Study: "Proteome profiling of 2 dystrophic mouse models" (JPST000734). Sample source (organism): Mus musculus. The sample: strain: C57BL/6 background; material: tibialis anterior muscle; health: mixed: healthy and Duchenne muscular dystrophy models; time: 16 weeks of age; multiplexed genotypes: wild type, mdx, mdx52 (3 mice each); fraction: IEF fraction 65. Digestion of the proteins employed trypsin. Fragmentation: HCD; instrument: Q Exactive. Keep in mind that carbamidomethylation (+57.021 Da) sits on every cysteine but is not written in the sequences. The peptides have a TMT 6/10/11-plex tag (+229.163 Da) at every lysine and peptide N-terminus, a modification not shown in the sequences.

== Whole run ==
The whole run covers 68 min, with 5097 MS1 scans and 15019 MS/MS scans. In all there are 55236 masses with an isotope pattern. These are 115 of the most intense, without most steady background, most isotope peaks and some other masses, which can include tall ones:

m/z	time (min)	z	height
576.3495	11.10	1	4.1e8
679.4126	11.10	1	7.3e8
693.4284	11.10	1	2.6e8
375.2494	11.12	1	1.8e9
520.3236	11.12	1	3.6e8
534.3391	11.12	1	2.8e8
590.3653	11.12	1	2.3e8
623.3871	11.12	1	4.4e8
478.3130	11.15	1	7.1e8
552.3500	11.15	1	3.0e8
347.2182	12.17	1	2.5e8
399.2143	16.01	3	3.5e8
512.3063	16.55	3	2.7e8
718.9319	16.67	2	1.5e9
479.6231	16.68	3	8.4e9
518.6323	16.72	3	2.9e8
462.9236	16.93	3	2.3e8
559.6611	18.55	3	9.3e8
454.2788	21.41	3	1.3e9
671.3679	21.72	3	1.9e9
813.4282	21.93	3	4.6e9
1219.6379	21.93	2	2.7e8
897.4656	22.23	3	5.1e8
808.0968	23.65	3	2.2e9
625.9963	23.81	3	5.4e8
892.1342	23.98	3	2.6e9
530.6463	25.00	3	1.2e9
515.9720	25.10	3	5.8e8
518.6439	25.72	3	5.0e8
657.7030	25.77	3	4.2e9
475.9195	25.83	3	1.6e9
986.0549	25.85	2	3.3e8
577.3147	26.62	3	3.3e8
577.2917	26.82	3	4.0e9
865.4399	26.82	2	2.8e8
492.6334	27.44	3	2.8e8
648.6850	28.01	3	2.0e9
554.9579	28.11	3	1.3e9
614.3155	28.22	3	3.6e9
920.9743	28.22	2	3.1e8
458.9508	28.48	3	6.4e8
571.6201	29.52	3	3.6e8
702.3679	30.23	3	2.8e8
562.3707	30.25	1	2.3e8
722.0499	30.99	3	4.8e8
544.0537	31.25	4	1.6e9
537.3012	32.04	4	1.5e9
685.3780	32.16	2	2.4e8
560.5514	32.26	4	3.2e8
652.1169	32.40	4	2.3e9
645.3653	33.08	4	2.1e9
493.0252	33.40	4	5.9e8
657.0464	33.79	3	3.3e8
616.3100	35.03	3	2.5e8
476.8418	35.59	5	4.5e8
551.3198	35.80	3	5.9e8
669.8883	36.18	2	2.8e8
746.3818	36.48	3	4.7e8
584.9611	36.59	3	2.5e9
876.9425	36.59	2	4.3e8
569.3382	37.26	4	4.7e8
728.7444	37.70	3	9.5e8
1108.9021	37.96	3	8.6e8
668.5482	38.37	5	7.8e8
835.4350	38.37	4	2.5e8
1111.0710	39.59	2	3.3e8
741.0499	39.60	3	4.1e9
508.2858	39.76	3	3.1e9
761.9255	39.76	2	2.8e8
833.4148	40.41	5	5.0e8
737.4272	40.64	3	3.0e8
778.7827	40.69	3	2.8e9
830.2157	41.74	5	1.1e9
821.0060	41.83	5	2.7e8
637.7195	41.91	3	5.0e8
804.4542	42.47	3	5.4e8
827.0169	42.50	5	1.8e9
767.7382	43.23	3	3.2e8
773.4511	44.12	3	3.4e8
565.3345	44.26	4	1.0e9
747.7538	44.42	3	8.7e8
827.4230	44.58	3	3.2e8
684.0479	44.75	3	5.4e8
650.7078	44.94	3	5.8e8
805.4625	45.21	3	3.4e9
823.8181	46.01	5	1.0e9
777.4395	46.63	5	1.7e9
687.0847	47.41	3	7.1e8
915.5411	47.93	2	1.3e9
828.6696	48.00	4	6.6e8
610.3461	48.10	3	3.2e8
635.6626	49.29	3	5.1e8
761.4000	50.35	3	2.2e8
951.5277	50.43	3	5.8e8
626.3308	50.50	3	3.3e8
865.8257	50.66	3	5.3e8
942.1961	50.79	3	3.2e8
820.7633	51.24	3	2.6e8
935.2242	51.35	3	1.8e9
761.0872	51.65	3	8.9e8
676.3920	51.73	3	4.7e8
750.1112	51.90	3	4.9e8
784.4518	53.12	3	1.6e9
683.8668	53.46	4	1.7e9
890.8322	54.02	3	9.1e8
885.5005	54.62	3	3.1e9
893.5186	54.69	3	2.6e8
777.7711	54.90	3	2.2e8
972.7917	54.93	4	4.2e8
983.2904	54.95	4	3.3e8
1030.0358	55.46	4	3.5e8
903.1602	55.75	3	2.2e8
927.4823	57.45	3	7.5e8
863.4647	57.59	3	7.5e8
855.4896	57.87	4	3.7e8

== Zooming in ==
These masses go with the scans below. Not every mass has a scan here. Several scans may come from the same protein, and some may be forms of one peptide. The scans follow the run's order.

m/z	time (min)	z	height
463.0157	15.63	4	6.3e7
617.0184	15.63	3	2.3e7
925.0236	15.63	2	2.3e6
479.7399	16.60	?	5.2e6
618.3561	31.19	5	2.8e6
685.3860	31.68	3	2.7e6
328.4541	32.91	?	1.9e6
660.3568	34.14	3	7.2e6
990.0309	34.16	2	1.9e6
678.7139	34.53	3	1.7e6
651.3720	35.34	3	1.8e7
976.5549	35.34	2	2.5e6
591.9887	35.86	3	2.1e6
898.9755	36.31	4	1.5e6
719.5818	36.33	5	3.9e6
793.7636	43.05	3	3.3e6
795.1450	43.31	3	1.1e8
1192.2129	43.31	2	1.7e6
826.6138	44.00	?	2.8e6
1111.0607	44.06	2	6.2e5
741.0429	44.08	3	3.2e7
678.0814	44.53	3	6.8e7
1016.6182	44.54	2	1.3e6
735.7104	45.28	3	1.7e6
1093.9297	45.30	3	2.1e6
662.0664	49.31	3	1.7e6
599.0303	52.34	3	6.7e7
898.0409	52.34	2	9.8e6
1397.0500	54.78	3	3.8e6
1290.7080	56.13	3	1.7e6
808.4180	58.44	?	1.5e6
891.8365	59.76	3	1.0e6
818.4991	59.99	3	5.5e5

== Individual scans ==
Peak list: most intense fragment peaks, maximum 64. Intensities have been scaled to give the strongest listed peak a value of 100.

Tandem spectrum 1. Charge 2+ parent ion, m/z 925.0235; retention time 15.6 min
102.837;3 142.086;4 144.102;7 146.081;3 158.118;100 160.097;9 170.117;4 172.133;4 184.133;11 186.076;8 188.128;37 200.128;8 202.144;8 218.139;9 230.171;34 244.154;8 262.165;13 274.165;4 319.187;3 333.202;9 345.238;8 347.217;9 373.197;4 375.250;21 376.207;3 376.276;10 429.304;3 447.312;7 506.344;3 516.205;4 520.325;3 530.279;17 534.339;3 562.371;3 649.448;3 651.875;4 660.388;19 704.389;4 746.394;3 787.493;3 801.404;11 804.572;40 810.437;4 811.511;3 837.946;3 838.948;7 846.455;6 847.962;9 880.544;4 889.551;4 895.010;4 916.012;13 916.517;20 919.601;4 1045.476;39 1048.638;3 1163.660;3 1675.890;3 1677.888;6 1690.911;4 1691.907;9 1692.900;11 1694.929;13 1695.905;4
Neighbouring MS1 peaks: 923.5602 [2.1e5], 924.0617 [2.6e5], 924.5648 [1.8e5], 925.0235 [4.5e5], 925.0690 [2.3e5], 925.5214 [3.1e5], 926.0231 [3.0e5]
Proposed sequence: NADRDEDKAK (secure, 99%)
Ions assigned:
230.171 cleaved tag
376.276 y1
429.304 y2-H2O
447.312 y2
516.205 internal DRDE
530.279 b3
651.875 y7-NH3²⁺
660.388 y7²⁺
801.404 b5
804.572 y3
916.012 precursor-H2O²⁺
916.517 precursor-NH3²⁺
919.601 y4
1045.476 b7
1048.638 y5
1163.660 y6

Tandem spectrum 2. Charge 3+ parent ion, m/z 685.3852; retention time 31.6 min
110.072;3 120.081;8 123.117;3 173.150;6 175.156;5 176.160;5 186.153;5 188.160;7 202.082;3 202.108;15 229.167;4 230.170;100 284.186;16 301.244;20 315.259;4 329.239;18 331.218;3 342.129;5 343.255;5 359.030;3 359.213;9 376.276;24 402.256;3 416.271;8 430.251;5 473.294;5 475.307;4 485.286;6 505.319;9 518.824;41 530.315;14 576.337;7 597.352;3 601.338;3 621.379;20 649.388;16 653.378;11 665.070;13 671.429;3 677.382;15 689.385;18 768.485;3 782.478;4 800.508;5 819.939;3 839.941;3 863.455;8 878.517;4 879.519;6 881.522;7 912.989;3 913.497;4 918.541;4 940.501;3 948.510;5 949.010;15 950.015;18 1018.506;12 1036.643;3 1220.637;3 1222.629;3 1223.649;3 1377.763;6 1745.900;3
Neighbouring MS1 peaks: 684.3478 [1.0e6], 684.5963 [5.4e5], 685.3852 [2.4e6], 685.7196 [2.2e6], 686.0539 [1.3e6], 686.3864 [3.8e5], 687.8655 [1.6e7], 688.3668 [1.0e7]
Proposed sequence: VSGGFPEDSSKEK (secure, 99%)
Ions assigned:
120.081 imm F
202.082 internal SGG
230.170 cleaved tag
301.244 a1
329.239 b1
342.129 internal PED
376.276 y1
416.271 b2
473.294 b3
475.307 y4²⁺
505.319 y2
518.824 y5²⁺
530.315 b4
576.337 y6²⁺
649.388 a5
677.382 b5
689.385 y8²⁺
819.939 y11²⁺
839.941 b12²⁺
863.455 y12²⁺
1018.506 b8
1036.643 y5
1377.763 y8

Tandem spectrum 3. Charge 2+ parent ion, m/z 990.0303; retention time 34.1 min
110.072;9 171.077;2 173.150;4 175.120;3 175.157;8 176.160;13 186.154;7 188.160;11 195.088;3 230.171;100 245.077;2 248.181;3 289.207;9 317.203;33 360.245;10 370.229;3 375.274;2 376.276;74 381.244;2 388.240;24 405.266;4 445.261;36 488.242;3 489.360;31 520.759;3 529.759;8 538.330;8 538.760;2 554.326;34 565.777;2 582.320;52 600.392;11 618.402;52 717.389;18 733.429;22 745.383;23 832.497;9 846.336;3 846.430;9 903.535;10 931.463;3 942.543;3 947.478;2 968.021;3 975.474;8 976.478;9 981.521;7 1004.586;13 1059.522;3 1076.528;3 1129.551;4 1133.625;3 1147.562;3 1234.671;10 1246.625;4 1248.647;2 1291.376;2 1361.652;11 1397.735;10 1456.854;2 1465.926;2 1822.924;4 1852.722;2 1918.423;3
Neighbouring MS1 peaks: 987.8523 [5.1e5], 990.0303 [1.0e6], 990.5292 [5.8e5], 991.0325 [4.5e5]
Proposed sequence: SAGHYTETAVDEIK (secure, 99%)
Ions assigned:
110.072 imm H
195.088 internal GH
230.171 cleaved tag
245.077 internal DE
289.207 a1
317.203 b1
360.245 a2
370.229 b2-H2O
376.276 y1
388.240 b2
445.261 b3
488.242 b7²⁺
489.360 y2
529.759 b8-H2O²⁺
538.760 b8²⁺
554.326 a4
582.320 b4
600.392 y3-H2O
618.402 y3
717.389 a5
733.429 y4
745.383 b5
832.497 y5
846.430 b6
903.535 y6
947.478 a7
975.474 b7
976.478 b7 iso1
981.521 precursor-NH3²⁺
1004.586 y7
1076.528 b8
1129.551 b9-H2O
1133.625 y8
1147.562 b9
1234.671 y9
1246.625 b10
1361.652 b11
1397.735 y10

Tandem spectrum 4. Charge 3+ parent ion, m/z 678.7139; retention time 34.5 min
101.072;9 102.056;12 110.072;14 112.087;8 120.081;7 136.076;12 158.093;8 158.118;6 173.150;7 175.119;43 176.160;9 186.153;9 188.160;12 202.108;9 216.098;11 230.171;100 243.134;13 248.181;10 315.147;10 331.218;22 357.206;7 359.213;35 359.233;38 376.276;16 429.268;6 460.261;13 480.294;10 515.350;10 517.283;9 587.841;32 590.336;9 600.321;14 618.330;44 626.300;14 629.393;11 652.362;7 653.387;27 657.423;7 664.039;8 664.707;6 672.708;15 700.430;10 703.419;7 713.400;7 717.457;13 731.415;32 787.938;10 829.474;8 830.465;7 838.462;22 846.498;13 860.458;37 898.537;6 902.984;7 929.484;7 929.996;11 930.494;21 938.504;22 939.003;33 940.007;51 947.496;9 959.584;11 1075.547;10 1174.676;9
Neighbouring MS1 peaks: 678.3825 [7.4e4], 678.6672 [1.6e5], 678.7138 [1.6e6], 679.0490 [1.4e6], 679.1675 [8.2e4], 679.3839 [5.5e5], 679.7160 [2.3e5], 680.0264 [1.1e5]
Proposed sequence: ETGTLESQLEANKR (secure, 99%)
Ions assigned:
101.072 imm Q
102.056 imm E
112.087 imm R-NH3
158.093 y1-NH3
175.119 y1
216.098 internal SQ
230.171 cleaved tag
243.134 internal LE
331.218 a1
359.213 b1
359.233 y4²⁺
460.261 b2
480.294 y6²⁺
515.350 y2-NH3
517.283 b3
587.841 y8²⁺
590.336 a4
600.321 b4-H2O
618.330 b4
629.393 y3-NH3
652.362 y9²⁺
672.708 precursor-H2O³⁺
700.430 y4-NH3
703.419 a5
713.400 b5-H2O
717.457 y4
731.415 b5
787.938 y12²⁺
829.474 y5-NH3
838.462 y13²⁺
846.498 y5
860.458 b6
929.484 b7-H2O
947.496 b7
959.584 y6
1075.547 b8
1174.676 y8

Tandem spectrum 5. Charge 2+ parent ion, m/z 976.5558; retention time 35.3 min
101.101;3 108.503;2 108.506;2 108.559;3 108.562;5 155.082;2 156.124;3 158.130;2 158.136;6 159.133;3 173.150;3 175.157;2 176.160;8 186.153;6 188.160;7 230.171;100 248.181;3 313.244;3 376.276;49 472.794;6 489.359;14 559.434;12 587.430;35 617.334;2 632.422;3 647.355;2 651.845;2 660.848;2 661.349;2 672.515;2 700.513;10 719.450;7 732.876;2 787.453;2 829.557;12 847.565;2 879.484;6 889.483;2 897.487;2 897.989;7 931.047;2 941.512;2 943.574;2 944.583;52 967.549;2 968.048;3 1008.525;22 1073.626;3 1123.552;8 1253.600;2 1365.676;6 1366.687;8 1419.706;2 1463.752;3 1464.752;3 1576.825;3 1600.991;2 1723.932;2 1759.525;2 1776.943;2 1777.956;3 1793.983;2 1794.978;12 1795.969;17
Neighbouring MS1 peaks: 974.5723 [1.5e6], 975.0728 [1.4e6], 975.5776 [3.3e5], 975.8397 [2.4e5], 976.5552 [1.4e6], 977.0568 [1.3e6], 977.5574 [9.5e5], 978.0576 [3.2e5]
Proposed sequence: KLEDECTELK (secure, 99%)
Ions assigned:
230.171 cleaved tag
376.276 y1
489.359 y2
559.434 a1
587.430 b1
617.334 b6²⁺
672.515 a2
700.513 b2
719.450 y4
829.557 b3
879.484 y5
944.583 b4
967.549 precursor-H2O²⁺
968.048 precursor-NH3²⁺
1008.525 y6
1073.626 b5
1123.552 y7
1365.676 y9
1366.687 y9 iso1
1463.752 b8
1464.752 b8 iso1
1576.825 b9

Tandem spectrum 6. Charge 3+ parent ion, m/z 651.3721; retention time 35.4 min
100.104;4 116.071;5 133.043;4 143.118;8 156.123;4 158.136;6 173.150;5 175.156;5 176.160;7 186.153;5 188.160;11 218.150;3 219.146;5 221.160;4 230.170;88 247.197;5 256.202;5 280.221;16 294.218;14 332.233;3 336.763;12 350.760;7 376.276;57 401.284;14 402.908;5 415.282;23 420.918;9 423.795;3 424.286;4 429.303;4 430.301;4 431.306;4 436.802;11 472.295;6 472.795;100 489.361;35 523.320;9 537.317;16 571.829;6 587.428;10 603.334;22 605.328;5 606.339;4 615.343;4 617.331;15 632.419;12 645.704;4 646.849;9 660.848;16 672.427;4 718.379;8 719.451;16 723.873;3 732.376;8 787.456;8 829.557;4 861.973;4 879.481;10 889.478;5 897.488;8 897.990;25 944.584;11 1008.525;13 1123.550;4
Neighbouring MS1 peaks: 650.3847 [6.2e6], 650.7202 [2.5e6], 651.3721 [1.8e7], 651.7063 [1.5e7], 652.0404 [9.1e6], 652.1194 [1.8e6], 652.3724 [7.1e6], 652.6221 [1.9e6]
The same neutral mass as scan 5, in a different charge state and at about the same time. The peaks in common include that scan's b4, b6²⁺, y1, y2, y4, y5, y6 and y7.
Proposed sequence: KLEDECTELK (secure, 99%)
Ions assigned:
133.043 imm C(cam)
230.170 cleaved tag
294.218 b1²⁺
350.760 b2²⁺
376.276 y1
415.282 b3²⁺
472.795 b4²⁺
489.361 y2
537.317 b5²⁺
587.428 b1
617.331 b6²⁺
719.451 y4
732.376 b8²⁺
829.557 b3
879.481 y5
944.584 b4
1008.525 y6
1123.550 y7

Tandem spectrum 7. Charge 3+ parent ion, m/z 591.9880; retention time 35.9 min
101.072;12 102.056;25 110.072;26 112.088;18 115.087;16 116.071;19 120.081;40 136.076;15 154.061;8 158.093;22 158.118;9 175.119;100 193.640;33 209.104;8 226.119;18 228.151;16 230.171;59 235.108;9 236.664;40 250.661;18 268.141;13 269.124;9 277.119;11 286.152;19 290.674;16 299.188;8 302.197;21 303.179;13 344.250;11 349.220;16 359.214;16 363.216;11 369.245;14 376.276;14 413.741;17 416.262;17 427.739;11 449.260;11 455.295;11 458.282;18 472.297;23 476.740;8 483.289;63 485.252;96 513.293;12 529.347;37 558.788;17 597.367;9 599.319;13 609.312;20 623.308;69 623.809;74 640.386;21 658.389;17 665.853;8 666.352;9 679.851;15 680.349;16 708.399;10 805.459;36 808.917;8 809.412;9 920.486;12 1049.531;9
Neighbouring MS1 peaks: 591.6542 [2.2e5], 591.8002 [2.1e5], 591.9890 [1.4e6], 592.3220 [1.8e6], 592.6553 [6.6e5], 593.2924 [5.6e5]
Proposed sequence: RNPQEDFELIQR (secure, 99%)
Ions assigned:
101.072 imm Q
102.056 imm E
112.088 imm R-NH3
120.081 imm F
158.093 y1-NH3
175.119 y1
193.640 b1²⁺
226.119 internal PQ
230.171 cleaved tag
250.661 b2²⁺
277.119 internal FE
286.152 y2-NH3
290.674 b3-NH3²⁺
299.188 b3²⁺
303.179 y2
363.216 b4²⁺
416.262 y3
427.739 b5²⁺
476.740 b6-NH3²⁺
483.289 b2-NH3
485.252 b6²⁺
529.347 y4
558.788 b7²⁺
597.367 b3
623.308 b8²⁺
623.809 b8²⁺ iso1
658.389 y5
679.851 b9²⁺
680.349 b9²⁺ iso1
708.399 b4-NH3
805.459 y6
920.486 y7
1049.531 y8

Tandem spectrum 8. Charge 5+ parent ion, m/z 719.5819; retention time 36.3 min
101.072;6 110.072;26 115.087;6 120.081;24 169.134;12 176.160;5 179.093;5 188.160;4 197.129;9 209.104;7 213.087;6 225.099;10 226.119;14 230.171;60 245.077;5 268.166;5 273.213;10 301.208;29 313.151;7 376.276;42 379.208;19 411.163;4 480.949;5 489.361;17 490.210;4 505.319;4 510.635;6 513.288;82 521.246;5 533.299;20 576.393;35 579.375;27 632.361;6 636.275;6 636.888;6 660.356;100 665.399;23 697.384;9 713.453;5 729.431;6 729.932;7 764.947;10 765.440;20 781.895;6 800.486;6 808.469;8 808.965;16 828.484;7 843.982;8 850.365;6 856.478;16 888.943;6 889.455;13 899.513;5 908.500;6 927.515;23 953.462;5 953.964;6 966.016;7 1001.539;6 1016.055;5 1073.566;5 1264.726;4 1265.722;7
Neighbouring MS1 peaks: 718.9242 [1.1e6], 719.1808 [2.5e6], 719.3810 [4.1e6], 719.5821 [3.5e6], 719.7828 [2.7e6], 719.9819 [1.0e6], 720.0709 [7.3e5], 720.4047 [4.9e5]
Proposed sequence: APDFPVAPQSHADVDEASAQGDKSHSIK at M+2 (secure, 99%)
Ions assigned:
101.072 imm Q
110.072 imm H
120.081 imm F
169.134 internal PV-CO
197.129 internal PV
209.104 internal HA
213.087 internal PD
225.099 internal SH
226.119 internal PQ
230.171 cleaved tag
245.077 internal DE
268.166 internal PVA
273.213 a1
301.208 b1
313.151 internal PQS
376.276 y1
411.163 internal SHAD
489.361 y2
513.288 b3
521.246 internal PQSHA
576.393 y3
579.375 y6²⁺
632.361 a4
636.275 internal PQSHAD
636.888 y7²⁺
660.356 b4
665.399 y8²⁺
697.384 internal DKSH
713.453 y4
729.431 y9²⁺
729.932 y9²⁺ iso1
764.947 y10²⁺
781.895 b13²⁺
800.486 y5
808.469 y11²⁺
808.965 y11²⁺ iso1
828.484 a6
843.982 y12²⁺
856.478 b6
888.943 b15²⁺
908.500 y13²⁺
927.515 b7
953.462 b16²⁺
953.964 b16²⁺ iso1
966.016 y14²⁺

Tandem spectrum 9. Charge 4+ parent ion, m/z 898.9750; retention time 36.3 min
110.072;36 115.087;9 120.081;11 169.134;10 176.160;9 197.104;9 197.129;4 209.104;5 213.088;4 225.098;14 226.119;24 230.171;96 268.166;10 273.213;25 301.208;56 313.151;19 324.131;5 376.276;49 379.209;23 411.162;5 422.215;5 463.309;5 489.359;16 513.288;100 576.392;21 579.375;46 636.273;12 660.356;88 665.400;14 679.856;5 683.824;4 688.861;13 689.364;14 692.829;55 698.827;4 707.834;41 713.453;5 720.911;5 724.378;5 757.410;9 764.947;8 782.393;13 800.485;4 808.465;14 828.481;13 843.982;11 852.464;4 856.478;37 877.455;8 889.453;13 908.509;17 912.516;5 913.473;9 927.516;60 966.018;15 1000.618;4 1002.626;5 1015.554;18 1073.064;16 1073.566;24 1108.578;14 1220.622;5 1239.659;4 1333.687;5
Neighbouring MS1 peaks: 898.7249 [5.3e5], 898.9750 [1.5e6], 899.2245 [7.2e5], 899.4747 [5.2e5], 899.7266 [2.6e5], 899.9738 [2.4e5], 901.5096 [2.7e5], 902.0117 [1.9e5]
Proposed sequence: APDFPVAPQSHADVDEASAQGDKSHSIK at M+1 (secure, 99%)
Ions assigned:
110.072 imm H
120.081 imm F
169.134 internal PV-CO
197.104 internal SH-CO
197.129 internal PV
209.104 internal HA
213.088 internal PD
225.098 internal SH
226.119 internal PQ
230.171 cleaved tag
268.166 internal PVA
273.213 a1
301.208 b1
313.151 internal PQS
324.131 internal HAD
376.276 y1
411.162 internal SHAD
489.359 y2
513.288 b3
576.392 y3
579.375 y6²⁺
636.273 internal PQSHAD
660.356 b4
665.400 y8²⁺
679.856 b11-H2O²⁺
688.861 b11²⁺
689.364 b11²⁺ iso1
713.453 y4
720.911 y9-NH3²⁺
724.378 b12²⁺
757.410 b5
764.947 y10²⁺
800.485 y5
808.465 y11²⁺
828.481 a6
843.982 y12²⁺
856.478 b6
908.509 y13²⁺
927.516 b7
966.018 y14²⁺
1015.554 y15²⁺
1073.064 y16²⁺
1073.566 y16²⁺ iso1
1108.578 y17²⁺
1220.622 y19²⁺
1239.659 b10

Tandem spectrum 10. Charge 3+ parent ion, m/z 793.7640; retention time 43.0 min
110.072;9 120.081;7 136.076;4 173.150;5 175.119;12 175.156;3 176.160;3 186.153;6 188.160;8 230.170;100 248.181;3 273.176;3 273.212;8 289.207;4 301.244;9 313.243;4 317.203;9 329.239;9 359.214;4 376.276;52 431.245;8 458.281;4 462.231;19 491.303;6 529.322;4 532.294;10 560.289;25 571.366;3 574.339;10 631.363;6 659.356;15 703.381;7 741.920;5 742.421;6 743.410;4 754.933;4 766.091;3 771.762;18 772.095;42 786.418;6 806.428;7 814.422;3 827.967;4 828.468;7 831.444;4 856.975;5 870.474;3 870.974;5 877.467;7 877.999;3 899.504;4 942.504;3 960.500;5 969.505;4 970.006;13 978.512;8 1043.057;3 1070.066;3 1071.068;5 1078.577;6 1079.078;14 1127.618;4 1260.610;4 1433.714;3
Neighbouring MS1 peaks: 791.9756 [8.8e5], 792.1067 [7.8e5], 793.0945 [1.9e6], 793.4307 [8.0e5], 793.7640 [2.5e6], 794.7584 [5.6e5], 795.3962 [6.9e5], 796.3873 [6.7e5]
Proposed sequence: SNEVFATFKQEM[Oxidation]DK at M+2 (secure, 99%)
Ions assigned:
120.081 imm F
230.170 cleaved tag
289.207 a1
317.203 b1
376.276 y1
431.245 b2
491.303 y2
532.294 a3
560.289 b3
574.339 y3-CH4SO
631.363 a4
659.356 b4
703.381 y4-CH4SO
741.920 b9²⁺
742.421 b9²⁺ iso1
771.762 precursor-CH4SO³⁺
772.095 precursor-CH4SO³⁺ iso1
806.428 b5
831.444 y5-CH4SO
870.474 b11²⁺
870.974 b11²⁺ iso1
877.467 b6
960.500 b7-H2O
978.512 b7

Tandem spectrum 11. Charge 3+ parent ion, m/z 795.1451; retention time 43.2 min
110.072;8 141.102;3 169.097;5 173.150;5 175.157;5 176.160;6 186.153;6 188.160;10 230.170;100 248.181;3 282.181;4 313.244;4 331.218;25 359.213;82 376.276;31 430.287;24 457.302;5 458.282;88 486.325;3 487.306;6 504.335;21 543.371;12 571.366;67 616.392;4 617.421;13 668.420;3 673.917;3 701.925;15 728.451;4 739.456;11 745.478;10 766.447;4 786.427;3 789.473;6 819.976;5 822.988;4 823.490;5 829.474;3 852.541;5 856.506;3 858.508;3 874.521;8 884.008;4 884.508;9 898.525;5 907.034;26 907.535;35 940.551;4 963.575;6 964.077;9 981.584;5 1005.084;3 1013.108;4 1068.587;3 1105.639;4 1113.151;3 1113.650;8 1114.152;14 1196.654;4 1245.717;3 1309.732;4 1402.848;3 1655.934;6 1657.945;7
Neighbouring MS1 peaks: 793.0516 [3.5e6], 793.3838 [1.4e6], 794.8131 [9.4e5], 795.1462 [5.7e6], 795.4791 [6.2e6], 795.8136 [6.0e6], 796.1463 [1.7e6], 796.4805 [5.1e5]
Proposed sequence: EVLPALEGNKEQIQK (secure, 99%)
Ions assigned:
141.102 internal PA-CO
169.097 internal PA
230.170 cleaved tag
282.181 internal LPA
331.218 a1
359.213 b1
376.276 y1
430.287 a2
458.282 b2
486.325 y2-H2O
487.306 y2-NH3
504.335 y2
543.371 a3
571.366 b3
616.392 y6²⁺
617.421 y3
668.420 b4
701.925 y8²⁺
728.451 y4-NH3
739.456 b5
745.478 y4
766.447 y9²⁺
789.473 precursor-NH3³⁺
819.976 b11²⁺
822.988 y10²⁺
823.490 y10²⁺ iso1
852.541 b6
856.506 y5-H2O
858.508 y11²⁺
874.521 y5
884.008 b12²⁺
884.508 b12²⁺ iso1
898.525 y12-NH3²⁺
907.034 y12²⁺
907.535 y12²⁺ iso1
940.551 b13²⁺
963.575 y13²⁺
964.077 y13²⁺ iso1
981.584 b7
1013.108 y14²⁺
1402.848 y8

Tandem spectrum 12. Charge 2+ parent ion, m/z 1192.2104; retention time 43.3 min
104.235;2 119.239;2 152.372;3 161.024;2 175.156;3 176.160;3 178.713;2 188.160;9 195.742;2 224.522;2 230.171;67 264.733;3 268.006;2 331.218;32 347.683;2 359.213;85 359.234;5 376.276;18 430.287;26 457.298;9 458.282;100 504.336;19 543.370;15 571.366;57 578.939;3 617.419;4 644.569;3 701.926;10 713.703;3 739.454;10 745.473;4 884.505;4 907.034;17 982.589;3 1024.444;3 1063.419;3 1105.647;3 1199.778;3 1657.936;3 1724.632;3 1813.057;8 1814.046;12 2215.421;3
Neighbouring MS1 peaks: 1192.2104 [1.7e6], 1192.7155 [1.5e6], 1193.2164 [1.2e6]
Same neutral mass as scan 11, in a different charge state and at about the same time. Shared peaks include that scan's b3, b5, y1, y2, y3, y4, y8²⁺ and y12²⁺.
Proposed sequence: EVLPALEGNKEQIQK (secure, 99%)
Ions assigned:
230.171 cleaved tag
331.218 a1
359.213 b1
376.276 y1
430.287 a2
458.282 b2
504.336 y2
543.370 a3
571.366 b3
617.419 y3
701.926 y8²⁺
739.454 b5
745.473 y4
907.034 y12²⁺
1813.057 y12
1814.046 y12 iso1

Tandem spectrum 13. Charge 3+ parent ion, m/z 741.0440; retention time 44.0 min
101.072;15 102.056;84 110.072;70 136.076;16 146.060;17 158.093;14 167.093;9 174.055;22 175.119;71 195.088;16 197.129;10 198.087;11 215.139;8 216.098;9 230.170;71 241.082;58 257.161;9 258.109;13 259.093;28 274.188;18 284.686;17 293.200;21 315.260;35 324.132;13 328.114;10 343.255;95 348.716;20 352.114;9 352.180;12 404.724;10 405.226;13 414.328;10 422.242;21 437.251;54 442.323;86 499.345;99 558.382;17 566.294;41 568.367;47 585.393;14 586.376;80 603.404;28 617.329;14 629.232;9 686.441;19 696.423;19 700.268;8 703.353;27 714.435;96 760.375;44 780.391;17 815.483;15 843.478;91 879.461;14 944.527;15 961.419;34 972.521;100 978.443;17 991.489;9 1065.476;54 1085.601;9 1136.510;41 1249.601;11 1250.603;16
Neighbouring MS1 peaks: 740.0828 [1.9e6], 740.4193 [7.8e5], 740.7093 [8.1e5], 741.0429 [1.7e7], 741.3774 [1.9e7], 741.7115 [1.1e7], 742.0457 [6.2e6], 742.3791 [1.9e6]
Proposed sequence: LVGSQEELASW[Dioxidation]GHEYVR (probable, 90%)
Ions assigned:
101.072 imm Q
102.056 imm E
110.072 imm H
136.076 imm Y
158.093 y1-NH3
167.093 internal GH-CO
175.119 y1
195.088 internal GH
198.087 internal SQ-H2O
216.098 internal SQ
230.170 cleaved tag
241.082 internal EE-H2O
257.161 y2-NH3
258.109 internal QE
259.093 internal EE
274.188 y2
315.260 a1
324.132 internal GHE
343.255 b1
352.180 y5²⁺
414.328 a2
437.251 y3
442.323 b2
499.345 b3
558.382 a4
566.294 y4
568.367 b4-H2O
586.376 b4
686.441 a5
696.423 b5-H2O
703.353 y5
714.435 b5
760.375 y6
815.483 a6
843.478 b6
944.527 a7
961.419 y7-NH3
972.521 b7
978.443 y7
1065.476 y8
1085.601 b8
1136.510 y9
1249.601 y10
1250.603 y10 iso1

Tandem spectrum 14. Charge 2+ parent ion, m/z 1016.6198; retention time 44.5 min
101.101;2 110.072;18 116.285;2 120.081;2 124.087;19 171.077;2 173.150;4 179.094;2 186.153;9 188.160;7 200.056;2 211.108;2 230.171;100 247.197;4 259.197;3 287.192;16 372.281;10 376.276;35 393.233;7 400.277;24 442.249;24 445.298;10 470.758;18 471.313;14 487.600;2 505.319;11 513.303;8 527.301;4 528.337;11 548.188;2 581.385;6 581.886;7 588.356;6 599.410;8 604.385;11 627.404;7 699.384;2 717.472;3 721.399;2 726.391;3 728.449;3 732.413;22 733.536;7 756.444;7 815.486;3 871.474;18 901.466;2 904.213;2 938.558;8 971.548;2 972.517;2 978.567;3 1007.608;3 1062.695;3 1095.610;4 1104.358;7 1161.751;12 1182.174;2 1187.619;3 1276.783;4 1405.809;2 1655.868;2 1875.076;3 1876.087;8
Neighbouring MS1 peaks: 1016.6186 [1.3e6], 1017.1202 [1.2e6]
Proposed sequence: GLAGVEN[Deamidated]VSELKK (secure, 99%)
Ions assigned:
230.171 cleaved tag
259.197 a1
287.192 b1
372.281 a2
376.276 y1
400.277 b2
471.313 b3
528.337 b4
581.385 y6²⁺
581.886 y6²⁺ iso1
599.410 a5
627.404 b5
728.449 a6
733.536 y2
756.444 b6
871.474 b7
1007.608 precursor-H2O²⁺
1062.695 y5
1276.783 y7

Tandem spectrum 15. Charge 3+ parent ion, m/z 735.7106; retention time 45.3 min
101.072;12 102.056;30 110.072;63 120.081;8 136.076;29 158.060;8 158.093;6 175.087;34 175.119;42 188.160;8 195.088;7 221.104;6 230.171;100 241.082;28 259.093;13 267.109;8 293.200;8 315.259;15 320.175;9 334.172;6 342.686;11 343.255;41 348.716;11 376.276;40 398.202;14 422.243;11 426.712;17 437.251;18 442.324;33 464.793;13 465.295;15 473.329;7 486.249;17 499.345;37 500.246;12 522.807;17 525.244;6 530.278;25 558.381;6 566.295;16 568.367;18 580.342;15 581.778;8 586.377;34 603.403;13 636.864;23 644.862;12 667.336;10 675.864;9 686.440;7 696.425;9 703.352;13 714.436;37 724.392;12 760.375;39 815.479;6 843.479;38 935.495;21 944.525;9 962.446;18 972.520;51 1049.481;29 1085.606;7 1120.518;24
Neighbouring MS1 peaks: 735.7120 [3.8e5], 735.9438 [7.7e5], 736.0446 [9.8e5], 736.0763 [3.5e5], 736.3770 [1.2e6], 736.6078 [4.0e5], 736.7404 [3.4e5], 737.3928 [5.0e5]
Compared with scan 13, this peptide measures about 16.00 Da lighter. The peaks in common include that scan's b6, b7, b8, y1, y3, y4, y5 and y6. Moved by the same mass: scan 13's y7 to 962.446, y8 to 1049.481, y9 to 1120.518.
Proposed sequence: LVGSQEELASW[Oxidation]GHEYVR (probable, 90%)
Ions assigned:
101.072 imm Q
102.056 imm E
110.072 imm H
136.076 imm Y
158.093 y1-NH3
175.119 y1
195.088 internal GH
230.171 cleaved tag
241.082 internal EE-H2O
259.093 internal EE
267.109 internal HE
315.259 a1
343.255 b1
437.251 y3
442.324 b2
499.345 b3
525.244 y8²⁺
558.381 a4
566.295 y4
568.367 b4-H2O
586.377 b4
686.440 a5
696.425 b5-H2O
703.352 y5
714.436 b5
760.375 y6
815.479 a6
843.479 b6
944.525 a7
962.446 y7
972.520 b7
1049.481 y8
1085.606 b8
1120.518 y9

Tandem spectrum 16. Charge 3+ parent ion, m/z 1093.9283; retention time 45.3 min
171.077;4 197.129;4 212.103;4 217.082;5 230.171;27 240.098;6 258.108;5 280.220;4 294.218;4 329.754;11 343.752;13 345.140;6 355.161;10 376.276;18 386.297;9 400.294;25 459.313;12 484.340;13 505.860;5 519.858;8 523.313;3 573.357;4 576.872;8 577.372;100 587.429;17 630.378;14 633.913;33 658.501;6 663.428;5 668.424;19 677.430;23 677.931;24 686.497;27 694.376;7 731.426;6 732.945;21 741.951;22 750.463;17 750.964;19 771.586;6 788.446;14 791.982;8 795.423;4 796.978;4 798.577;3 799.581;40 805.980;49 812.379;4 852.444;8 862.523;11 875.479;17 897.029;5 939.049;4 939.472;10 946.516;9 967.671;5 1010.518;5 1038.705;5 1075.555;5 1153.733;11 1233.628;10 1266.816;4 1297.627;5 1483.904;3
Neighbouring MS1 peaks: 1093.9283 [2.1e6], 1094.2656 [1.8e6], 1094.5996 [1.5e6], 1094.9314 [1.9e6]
Proposed sequence: KVIPAADLSEQISTAGTEASGTGNM[Oxidation]K (secure, 99%)
Ions assigned:
217.082 internal SE
230.171 cleaved tag
240.098 internal EQ-H2O
258.108 internal EQ
294.218 b1²⁺
343.752 b2²⁺
345.140 internal SEQ
355.161 internal PAAD
376.276 y1
400.294 b3²⁺
459.313 y2-CH4SO
484.340 b5²⁺
519.858 b6²⁺
523.313 y2
573.357 y3-CH4SO
577.372 b7²⁺
587.429 b1
630.378 y4-CH4SO
633.913 b8²⁺
658.501 a2
668.424 b9-H2O²⁺
677.430 b9²⁺
677.931 b9²⁺ iso1
686.497 b2
694.376 y4
731.426 y5-CH4SO
732.945 b10-H2O²⁺
741.951 b10²⁺
771.586 a3
788.446 y6-CH4SO
795.423 y5
796.978 b11-H2O²⁺
799.581 b3
805.980 b11²⁺
852.444 y6
862.523 b12²⁺
875.479 y7-CH4SO
897.029 b13-H2O²⁺
939.472 y7
946.516 y8-CH4SO
967.671 b5
1010.518 y8
1038.705 b6
1075.555 y9-CH4SO
1153.733 b7
1233.628 y11-CH4SO
1266.816 b8
1297.627 y11

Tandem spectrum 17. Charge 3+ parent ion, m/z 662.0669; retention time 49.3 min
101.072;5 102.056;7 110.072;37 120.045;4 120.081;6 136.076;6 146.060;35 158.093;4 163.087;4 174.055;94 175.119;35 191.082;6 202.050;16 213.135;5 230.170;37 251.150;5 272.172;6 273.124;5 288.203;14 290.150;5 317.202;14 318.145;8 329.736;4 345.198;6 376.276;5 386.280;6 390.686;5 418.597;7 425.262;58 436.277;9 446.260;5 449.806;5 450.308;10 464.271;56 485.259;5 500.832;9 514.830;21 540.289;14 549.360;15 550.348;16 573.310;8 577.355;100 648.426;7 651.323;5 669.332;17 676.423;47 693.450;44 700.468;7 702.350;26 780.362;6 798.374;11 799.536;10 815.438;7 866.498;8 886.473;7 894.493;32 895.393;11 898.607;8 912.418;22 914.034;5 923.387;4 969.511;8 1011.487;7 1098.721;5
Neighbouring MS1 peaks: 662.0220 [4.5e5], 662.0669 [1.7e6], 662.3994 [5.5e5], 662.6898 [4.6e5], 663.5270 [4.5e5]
Proposed sequence: DVEEIATVVVAKPR (secure, 99%)
Ions assigned:
102.056 imm E
158.093 y1-NH3
175.119 y1
230.170 cleaved tag
272.172 y2
317.202 a1
345.198 b1
449.806 y6²⁺
573.310 b3
700.468 y4
702.350 b4
799.536 y5
815.438 b5
886.473 b6
898.607 y6
969.511 b7-H2O
1098.721 y8

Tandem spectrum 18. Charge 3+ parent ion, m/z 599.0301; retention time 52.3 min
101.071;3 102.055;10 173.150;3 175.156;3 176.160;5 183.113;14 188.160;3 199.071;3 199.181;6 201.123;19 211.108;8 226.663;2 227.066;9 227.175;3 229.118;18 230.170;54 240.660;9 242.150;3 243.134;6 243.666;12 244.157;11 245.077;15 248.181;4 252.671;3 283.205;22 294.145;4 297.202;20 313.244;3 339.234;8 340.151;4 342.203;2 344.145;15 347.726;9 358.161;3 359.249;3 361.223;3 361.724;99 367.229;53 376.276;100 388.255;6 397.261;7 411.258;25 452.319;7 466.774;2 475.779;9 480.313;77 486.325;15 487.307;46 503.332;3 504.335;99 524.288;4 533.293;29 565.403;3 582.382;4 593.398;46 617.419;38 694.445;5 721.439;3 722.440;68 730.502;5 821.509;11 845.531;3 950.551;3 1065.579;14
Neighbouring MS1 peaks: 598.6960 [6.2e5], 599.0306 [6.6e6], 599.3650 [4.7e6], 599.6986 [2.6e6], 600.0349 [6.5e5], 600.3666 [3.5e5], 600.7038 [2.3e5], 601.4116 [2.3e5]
Proposed sequence: HLLEVEDLLQK (secure, 99%)
Ions assigned:
101.071 imm Q
102.055 imm E
199.181 internal LL-CO
201.123 internal EV-CO
211.108 internal EV-H2O
227.066 internal ED-H2O
227.175 internal LL
229.118 internal EV
230.170 cleaved tag
240.660 b2²⁺
242.150 internal LQ
243.134 internal LE
244.157 y2-NH3²⁺
245.077 internal ED
252.671 y2²⁺
297.202 b3²⁺
339.234 a1
340.151 internal EVE-H2O
342.203 internal LEV
344.145 internal VED
358.161 internal EVE
359.249 y1-NH3
361.724 b4²⁺
367.229 b1
376.276 y1
411.258 b5²⁺
452.319 a2
466.774 b6-H2O²⁺
475.779 b6²⁺
480.313 b2
486.325 y2-H2O
487.307 y2-NH3
504.335 y2
524.288 b7-H2O²⁺
533.293 b7²⁺
565.403 a3
593.398 b3
617.419 y3
694.445 a4
722.440 b4
730.502 y4
821.509 b5
845.531 y5
950.551 b6
1065.579 b7

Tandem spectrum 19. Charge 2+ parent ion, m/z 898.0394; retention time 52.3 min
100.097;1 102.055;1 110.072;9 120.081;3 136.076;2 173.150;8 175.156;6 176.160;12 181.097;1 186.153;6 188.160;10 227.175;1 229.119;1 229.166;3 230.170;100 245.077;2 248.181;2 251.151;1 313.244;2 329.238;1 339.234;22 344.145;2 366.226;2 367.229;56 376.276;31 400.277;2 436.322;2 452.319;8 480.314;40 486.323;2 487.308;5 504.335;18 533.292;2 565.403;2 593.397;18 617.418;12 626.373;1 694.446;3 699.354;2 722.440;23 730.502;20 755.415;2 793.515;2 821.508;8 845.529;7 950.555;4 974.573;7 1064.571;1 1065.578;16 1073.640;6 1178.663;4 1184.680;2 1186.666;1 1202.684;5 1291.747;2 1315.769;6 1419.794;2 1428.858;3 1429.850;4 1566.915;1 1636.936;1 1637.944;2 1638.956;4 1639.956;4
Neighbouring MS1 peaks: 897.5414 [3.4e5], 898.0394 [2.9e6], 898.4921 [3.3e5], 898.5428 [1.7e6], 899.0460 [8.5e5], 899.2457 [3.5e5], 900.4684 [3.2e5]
The same neutral mass as scan 18, in a different charge state and at about the same time. Recurring here: scan 18's b6, b7, b7²⁺, y1, y2, y3, y4 and y5.
Proposed sequence: HLLEVEDLLQK (secure, 99%)
Ions assigned:
102.055 imm E
110.072 imm H
227.175 internal LL
229.119 internal EV
230.170 cleaved tag
245.077 internal ED
339.234 a1
344.145 internal VED
367.229 b1
376.276 y1
452.319 a2
480.314 b2
486.323 y2-H2O
487.308 y2-NH3
504.335 y2
533.292 b7²⁺
565.403 a3
593.397 b3
617.418 y3
694.446 a4
722.440 b4
730.502 y4
793.515 a5
821.508 b5
845.529 y5
950.555 b6
974.573 y6
1065.578 b7
1073.640 y7
1178.663 b8
1184.680 y8-H2O
1202.684 y8
1291.747 b9
1315.769 y9
1419.794 b10
1428.858 y10
1429.850 y10 iso1

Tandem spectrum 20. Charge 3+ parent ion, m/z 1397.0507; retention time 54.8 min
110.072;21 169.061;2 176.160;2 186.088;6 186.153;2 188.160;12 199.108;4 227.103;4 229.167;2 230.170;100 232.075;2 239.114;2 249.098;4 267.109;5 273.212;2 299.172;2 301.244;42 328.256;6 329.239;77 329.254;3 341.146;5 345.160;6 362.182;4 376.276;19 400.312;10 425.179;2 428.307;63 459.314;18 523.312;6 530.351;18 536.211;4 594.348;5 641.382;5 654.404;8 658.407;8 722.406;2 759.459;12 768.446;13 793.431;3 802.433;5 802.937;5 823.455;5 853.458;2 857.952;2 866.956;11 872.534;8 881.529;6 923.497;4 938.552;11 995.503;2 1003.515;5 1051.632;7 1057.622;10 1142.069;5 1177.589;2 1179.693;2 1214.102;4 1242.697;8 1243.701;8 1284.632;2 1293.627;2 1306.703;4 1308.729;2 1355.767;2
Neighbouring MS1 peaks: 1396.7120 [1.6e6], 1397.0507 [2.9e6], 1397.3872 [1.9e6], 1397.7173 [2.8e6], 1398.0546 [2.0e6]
Proposed sequence: VVPENLGLQEGTHELCYNAACALIGQGQLTQAM[Oxidation]K at M+1 (secure, 99%)
Ions assigned:
110.072 imm H
186.088 internal NA
199.108 internal PE-CO
227.103 internal PE
230.170 cleaved tag
232.075 internal AC
239.114 internal TH
249.098 internal HE-H2O
267.109 internal HE
299.172 internal GLQ
301.244 a1
329.239 b1
341.146 internal PEN
345.160 internal CAL
376.276 y1
400.312 a2
425.179 internal EGTH
428.307 b2
459.314 y2-CH4SO
523.312 y2
530.351 y3-CH4SO
594.348 y3
654.404 b4
658.407 y4-CH4SO
722.406 y4
759.459 y5-CH4SO
768.446 b5
793.431 b13-H2O²⁺
802.433 b13²⁺
802.937 b13²⁺ iso1
823.455 y5
857.952 b14-H2O²⁺
866.956 b14²⁺
881.529 b6
923.497 b15²⁺
938.552 b7
1003.515 b16²⁺
1051.632 b8
1057.622 y8-CH4SO
1142.069 b18²⁺
1177.589 b19²⁺
1179.693 b9
1242.697 y10-CH4SO
1243.701 y10-CH4SO iso1
1306.703 y10
1308.729 b10

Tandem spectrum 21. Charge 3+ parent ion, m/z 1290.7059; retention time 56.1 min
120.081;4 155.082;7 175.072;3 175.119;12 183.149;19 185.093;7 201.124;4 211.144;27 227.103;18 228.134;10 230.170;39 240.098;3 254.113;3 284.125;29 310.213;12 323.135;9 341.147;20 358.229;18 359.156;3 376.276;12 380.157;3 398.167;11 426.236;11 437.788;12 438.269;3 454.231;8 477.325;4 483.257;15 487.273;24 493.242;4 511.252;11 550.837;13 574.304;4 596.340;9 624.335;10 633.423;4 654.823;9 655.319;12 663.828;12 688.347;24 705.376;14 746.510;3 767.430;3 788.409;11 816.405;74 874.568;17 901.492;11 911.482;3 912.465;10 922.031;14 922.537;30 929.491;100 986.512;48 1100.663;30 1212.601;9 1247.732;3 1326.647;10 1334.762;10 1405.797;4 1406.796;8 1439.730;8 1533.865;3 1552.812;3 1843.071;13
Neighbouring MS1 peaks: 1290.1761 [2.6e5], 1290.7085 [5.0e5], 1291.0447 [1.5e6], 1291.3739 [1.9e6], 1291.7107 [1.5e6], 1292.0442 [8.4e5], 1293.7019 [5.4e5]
Proposed sequence: QESNQIGPEGGILSSTTVPLVQASFPEGALTKR (secure, 99%)
Ions assigned:
120.081 imm F
155.082 internal GP
175.072 internal SS
175.119 y1
183.149 internal PL-CO
201.124 internal LS
211.144 internal PL
227.103 internal PE
228.134 internal VQ
230.170 cleaved tag
284.125 internal GPE
310.213 internal VPL
341.147 internal GPEG
358.229 b1
437.788 y6²⁺
438.269 internal PLVQ
454.231 internal PEGGI
487.273 b2
550.837 y8²⁺
574.304 b3
596.340 internal PLVQAS
633.423 y3
688.347 b4
746.510 y4
767.430 y12²⁺
788.409 a5
816.405 b5
874.568 y6
901.492 a6
911.482 b6-H2O
912.465 b6-NH3
922.031 y15²⁺
922.537 y15²⁺ iso1
929.491 b6
986.512 b7
1100.663 y8
1212.601 b9
1247.732 y9
1326.647 b11
1334.762 y10
1405.797 y11
1439.730 b12
1533.865 y12
1552.812 b13
1843.071 y15

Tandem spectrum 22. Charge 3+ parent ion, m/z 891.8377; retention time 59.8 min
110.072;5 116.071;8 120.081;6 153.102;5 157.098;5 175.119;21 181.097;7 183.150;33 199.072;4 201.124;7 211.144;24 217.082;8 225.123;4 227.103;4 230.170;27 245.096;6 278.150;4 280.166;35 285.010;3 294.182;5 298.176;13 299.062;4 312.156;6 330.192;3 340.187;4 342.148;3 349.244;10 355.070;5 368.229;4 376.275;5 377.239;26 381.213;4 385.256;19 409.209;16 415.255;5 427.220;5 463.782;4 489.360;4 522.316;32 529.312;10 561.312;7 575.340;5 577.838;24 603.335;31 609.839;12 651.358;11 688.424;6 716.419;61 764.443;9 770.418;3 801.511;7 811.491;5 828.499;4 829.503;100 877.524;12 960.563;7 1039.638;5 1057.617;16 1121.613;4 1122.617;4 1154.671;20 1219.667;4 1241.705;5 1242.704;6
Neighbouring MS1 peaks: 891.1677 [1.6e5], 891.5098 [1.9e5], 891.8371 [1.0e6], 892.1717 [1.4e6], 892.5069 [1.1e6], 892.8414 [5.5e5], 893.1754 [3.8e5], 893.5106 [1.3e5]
Proposed sequence: FPELLPLSELSPPM[Oxidation]LIEHPLR (secure, 99%)
Ions assigned:
110.072 imm H
120.081 imm F
175.119 y1
183.150 internal LP-CO
199.072 internal SE-H2O
201.124 internal LS
211.144 internal LP
217.082 internal SE
227.103 internal PE
230.170 cleaved tag
245.096 internal PM[Oxidation]
280.166 internal PLS-H2O
298.176 internal PLS
340.187 internal PEL
342.148 internal PPM[Oxidation]
349.244 a1
368.229 y3-NH3
377.239 b1
385.256 y3
427.220 internal PLSE
522.316 y4
529.312 y9-CH4SO²⁺
561.312 y9²⁺
575.340 a3
577.838 y10-CH4SO²⁺
603.335 b3
609.839 y10²⁺
651.358 y5
688.424 a4
716.419 b4
764.443 y6
801.511 a5
811.491 b5-H2O
829.503 b5
877.524 y7
960.563 y8-CH4SO
1039.638 b7
1057.617 y9-CH4SO
1121.613 y9
1122.617 y9 iso1
1154.671 y10-CH4SO
1241.705 y11-CH4SO
1242.704 y11-CH4SO iso1

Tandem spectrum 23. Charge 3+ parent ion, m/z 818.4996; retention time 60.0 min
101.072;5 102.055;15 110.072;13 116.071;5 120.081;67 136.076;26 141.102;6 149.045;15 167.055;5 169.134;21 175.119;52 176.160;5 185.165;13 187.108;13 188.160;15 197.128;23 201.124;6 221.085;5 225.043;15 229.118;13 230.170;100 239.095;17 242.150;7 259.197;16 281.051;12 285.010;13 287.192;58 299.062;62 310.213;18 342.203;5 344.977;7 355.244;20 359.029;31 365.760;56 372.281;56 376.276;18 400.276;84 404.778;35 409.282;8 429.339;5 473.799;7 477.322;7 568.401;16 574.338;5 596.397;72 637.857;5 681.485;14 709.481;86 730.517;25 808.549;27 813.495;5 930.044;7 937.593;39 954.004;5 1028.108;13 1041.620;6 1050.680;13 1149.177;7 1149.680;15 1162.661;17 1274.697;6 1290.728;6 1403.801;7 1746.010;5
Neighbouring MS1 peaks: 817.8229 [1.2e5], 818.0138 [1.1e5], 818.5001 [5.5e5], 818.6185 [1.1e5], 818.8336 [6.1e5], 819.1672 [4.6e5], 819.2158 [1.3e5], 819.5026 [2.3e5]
Proposed sequence: GLPVLVELLQSETDKVVR (secure, 99%)
Ions assigned:
101.072 imm Q
102.055 imm E
169.134 internal PV-CO
175.119 y1
197.128 internal PV
201.124 internal VE-CO
229.118 internal VE
230.170 cleaved tag
242.150 internal LQ
259.197 a1
287.192 b1
310.213 internal LPV
342.203 internal LVE
355.244 y3-H2O
365.760 y4²⁺
372.281 a2
400.276 b2
409.282 internal PVLV
473.799 y6²⁺
568.401 a4
574.338 internal TDK
596.397 b4
681.485 a5
709.481 b5
730.517 y4
808.549 b6
937.593 b7
1050.680 b8
1162.661 y8
1290.728 y9
1403.801 y10

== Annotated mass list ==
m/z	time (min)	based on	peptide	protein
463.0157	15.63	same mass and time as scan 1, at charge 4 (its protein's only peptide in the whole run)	NADRDEDKAK	Phka1 (or a close relative) (rests on one peptide)
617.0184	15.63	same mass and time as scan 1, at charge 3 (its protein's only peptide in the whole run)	NADRDEDKAK	Phka1 (or a close relative) (rests on one peptide)
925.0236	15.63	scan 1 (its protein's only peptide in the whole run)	NADRDEDKAK	Phka1 (or a close relative) (rests on one peptide)
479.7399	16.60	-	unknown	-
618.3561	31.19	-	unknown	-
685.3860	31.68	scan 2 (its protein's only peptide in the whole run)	VSGGFPEDSSKEK	Stx7 (rests on one peptide)
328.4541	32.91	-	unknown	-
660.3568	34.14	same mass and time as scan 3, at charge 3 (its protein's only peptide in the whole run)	SAGHYTETAVDEIK	Srpk3 (rests on one peptide)
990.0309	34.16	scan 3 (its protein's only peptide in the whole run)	SAGHYTETAVDEIK	Srpk3 (rests on one peptide)
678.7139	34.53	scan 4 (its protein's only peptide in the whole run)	ETGTLESQLEANKR	Spta1 (rests on one peptide)
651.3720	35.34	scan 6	KLEDECTELK	Myh7b
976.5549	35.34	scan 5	KLEDECTELK	Myh7b
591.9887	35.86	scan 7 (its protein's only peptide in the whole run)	RNPQEDFELIQR	Map4k3 (rests on one peptide)
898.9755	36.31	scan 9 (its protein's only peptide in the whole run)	APDFPVAPQSHADVDEASAQGDKSHSIK at M+1	Tacc2 (rests on one peptide)
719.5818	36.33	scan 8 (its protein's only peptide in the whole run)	APDFPVAPQSHADVDEASAQGDKSHSIK at M+2	Tacc2 (rests on one peptide)
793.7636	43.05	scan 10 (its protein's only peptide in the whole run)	SNEVFATFKQEM[Oxidation]DK at M+2	Txlnb (rests on one peptide)
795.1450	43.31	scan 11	EVLPALEGNKEQIQK	Pfdn2
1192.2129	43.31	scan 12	EVLPALEGNKEQIQK	Pfdn2
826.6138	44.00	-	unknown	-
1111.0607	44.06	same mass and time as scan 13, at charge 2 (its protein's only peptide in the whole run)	LVGSQEELASW[Dioxidation]GHEYVR	Psmd2 (rests on one peptide)
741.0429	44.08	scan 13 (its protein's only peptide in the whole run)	LVGSQEELASW[Dioxidation]GHEYVR	Psmd2 (rests on one peptide)
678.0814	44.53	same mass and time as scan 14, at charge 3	GLAGVEN[Deamidated]VSELKK	Pygm
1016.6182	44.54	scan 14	GLAGVEN[Deamidated]VSELKK	Pygm
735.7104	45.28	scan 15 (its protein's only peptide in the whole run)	LVGSQEELASW[Oxidation]GHEYVR	Psmd2 (rests on one peptide)
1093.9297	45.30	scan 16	KVIPAADLSEQISTAGTEASGTGNM[Oxidation]K	Pygm
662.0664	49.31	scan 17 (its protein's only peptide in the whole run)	DVEEIATVVVAKPR	Llph (rests on one peptide)
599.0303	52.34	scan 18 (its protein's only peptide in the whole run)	HLLEVEDLLQK	Sptb (rests on one peptide)
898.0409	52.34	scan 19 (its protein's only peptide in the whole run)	HLLEVEDLLQK	Sptb (rests on one peptide)
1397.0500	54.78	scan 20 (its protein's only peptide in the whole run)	VVPENLGLQEGTHELCYNAACALIGQGQLTQAM[Oxidation]K at M+1	Srp72 (rests on one peptide)
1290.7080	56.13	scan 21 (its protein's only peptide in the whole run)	QESNQIGPEGGILSSTTVPLVQASFPEGALTKR	Ank3 (rests on one peptide)
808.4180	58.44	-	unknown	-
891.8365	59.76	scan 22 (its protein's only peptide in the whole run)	FPELLPLSELSPPM[Oxidation]LIEHPLR	Ubr2 (rests on one peptide)
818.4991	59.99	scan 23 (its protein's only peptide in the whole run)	GLPVLVELLQSETDKVVR	Arvcf (rests on one peptide)

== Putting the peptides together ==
- Scans 14 and 16: 2 peptides of Glycogen phosphorylase, muscle form (Pygm, Q9WUB3). These scans cover residues 18-30 and 656-681 of its 842 residues.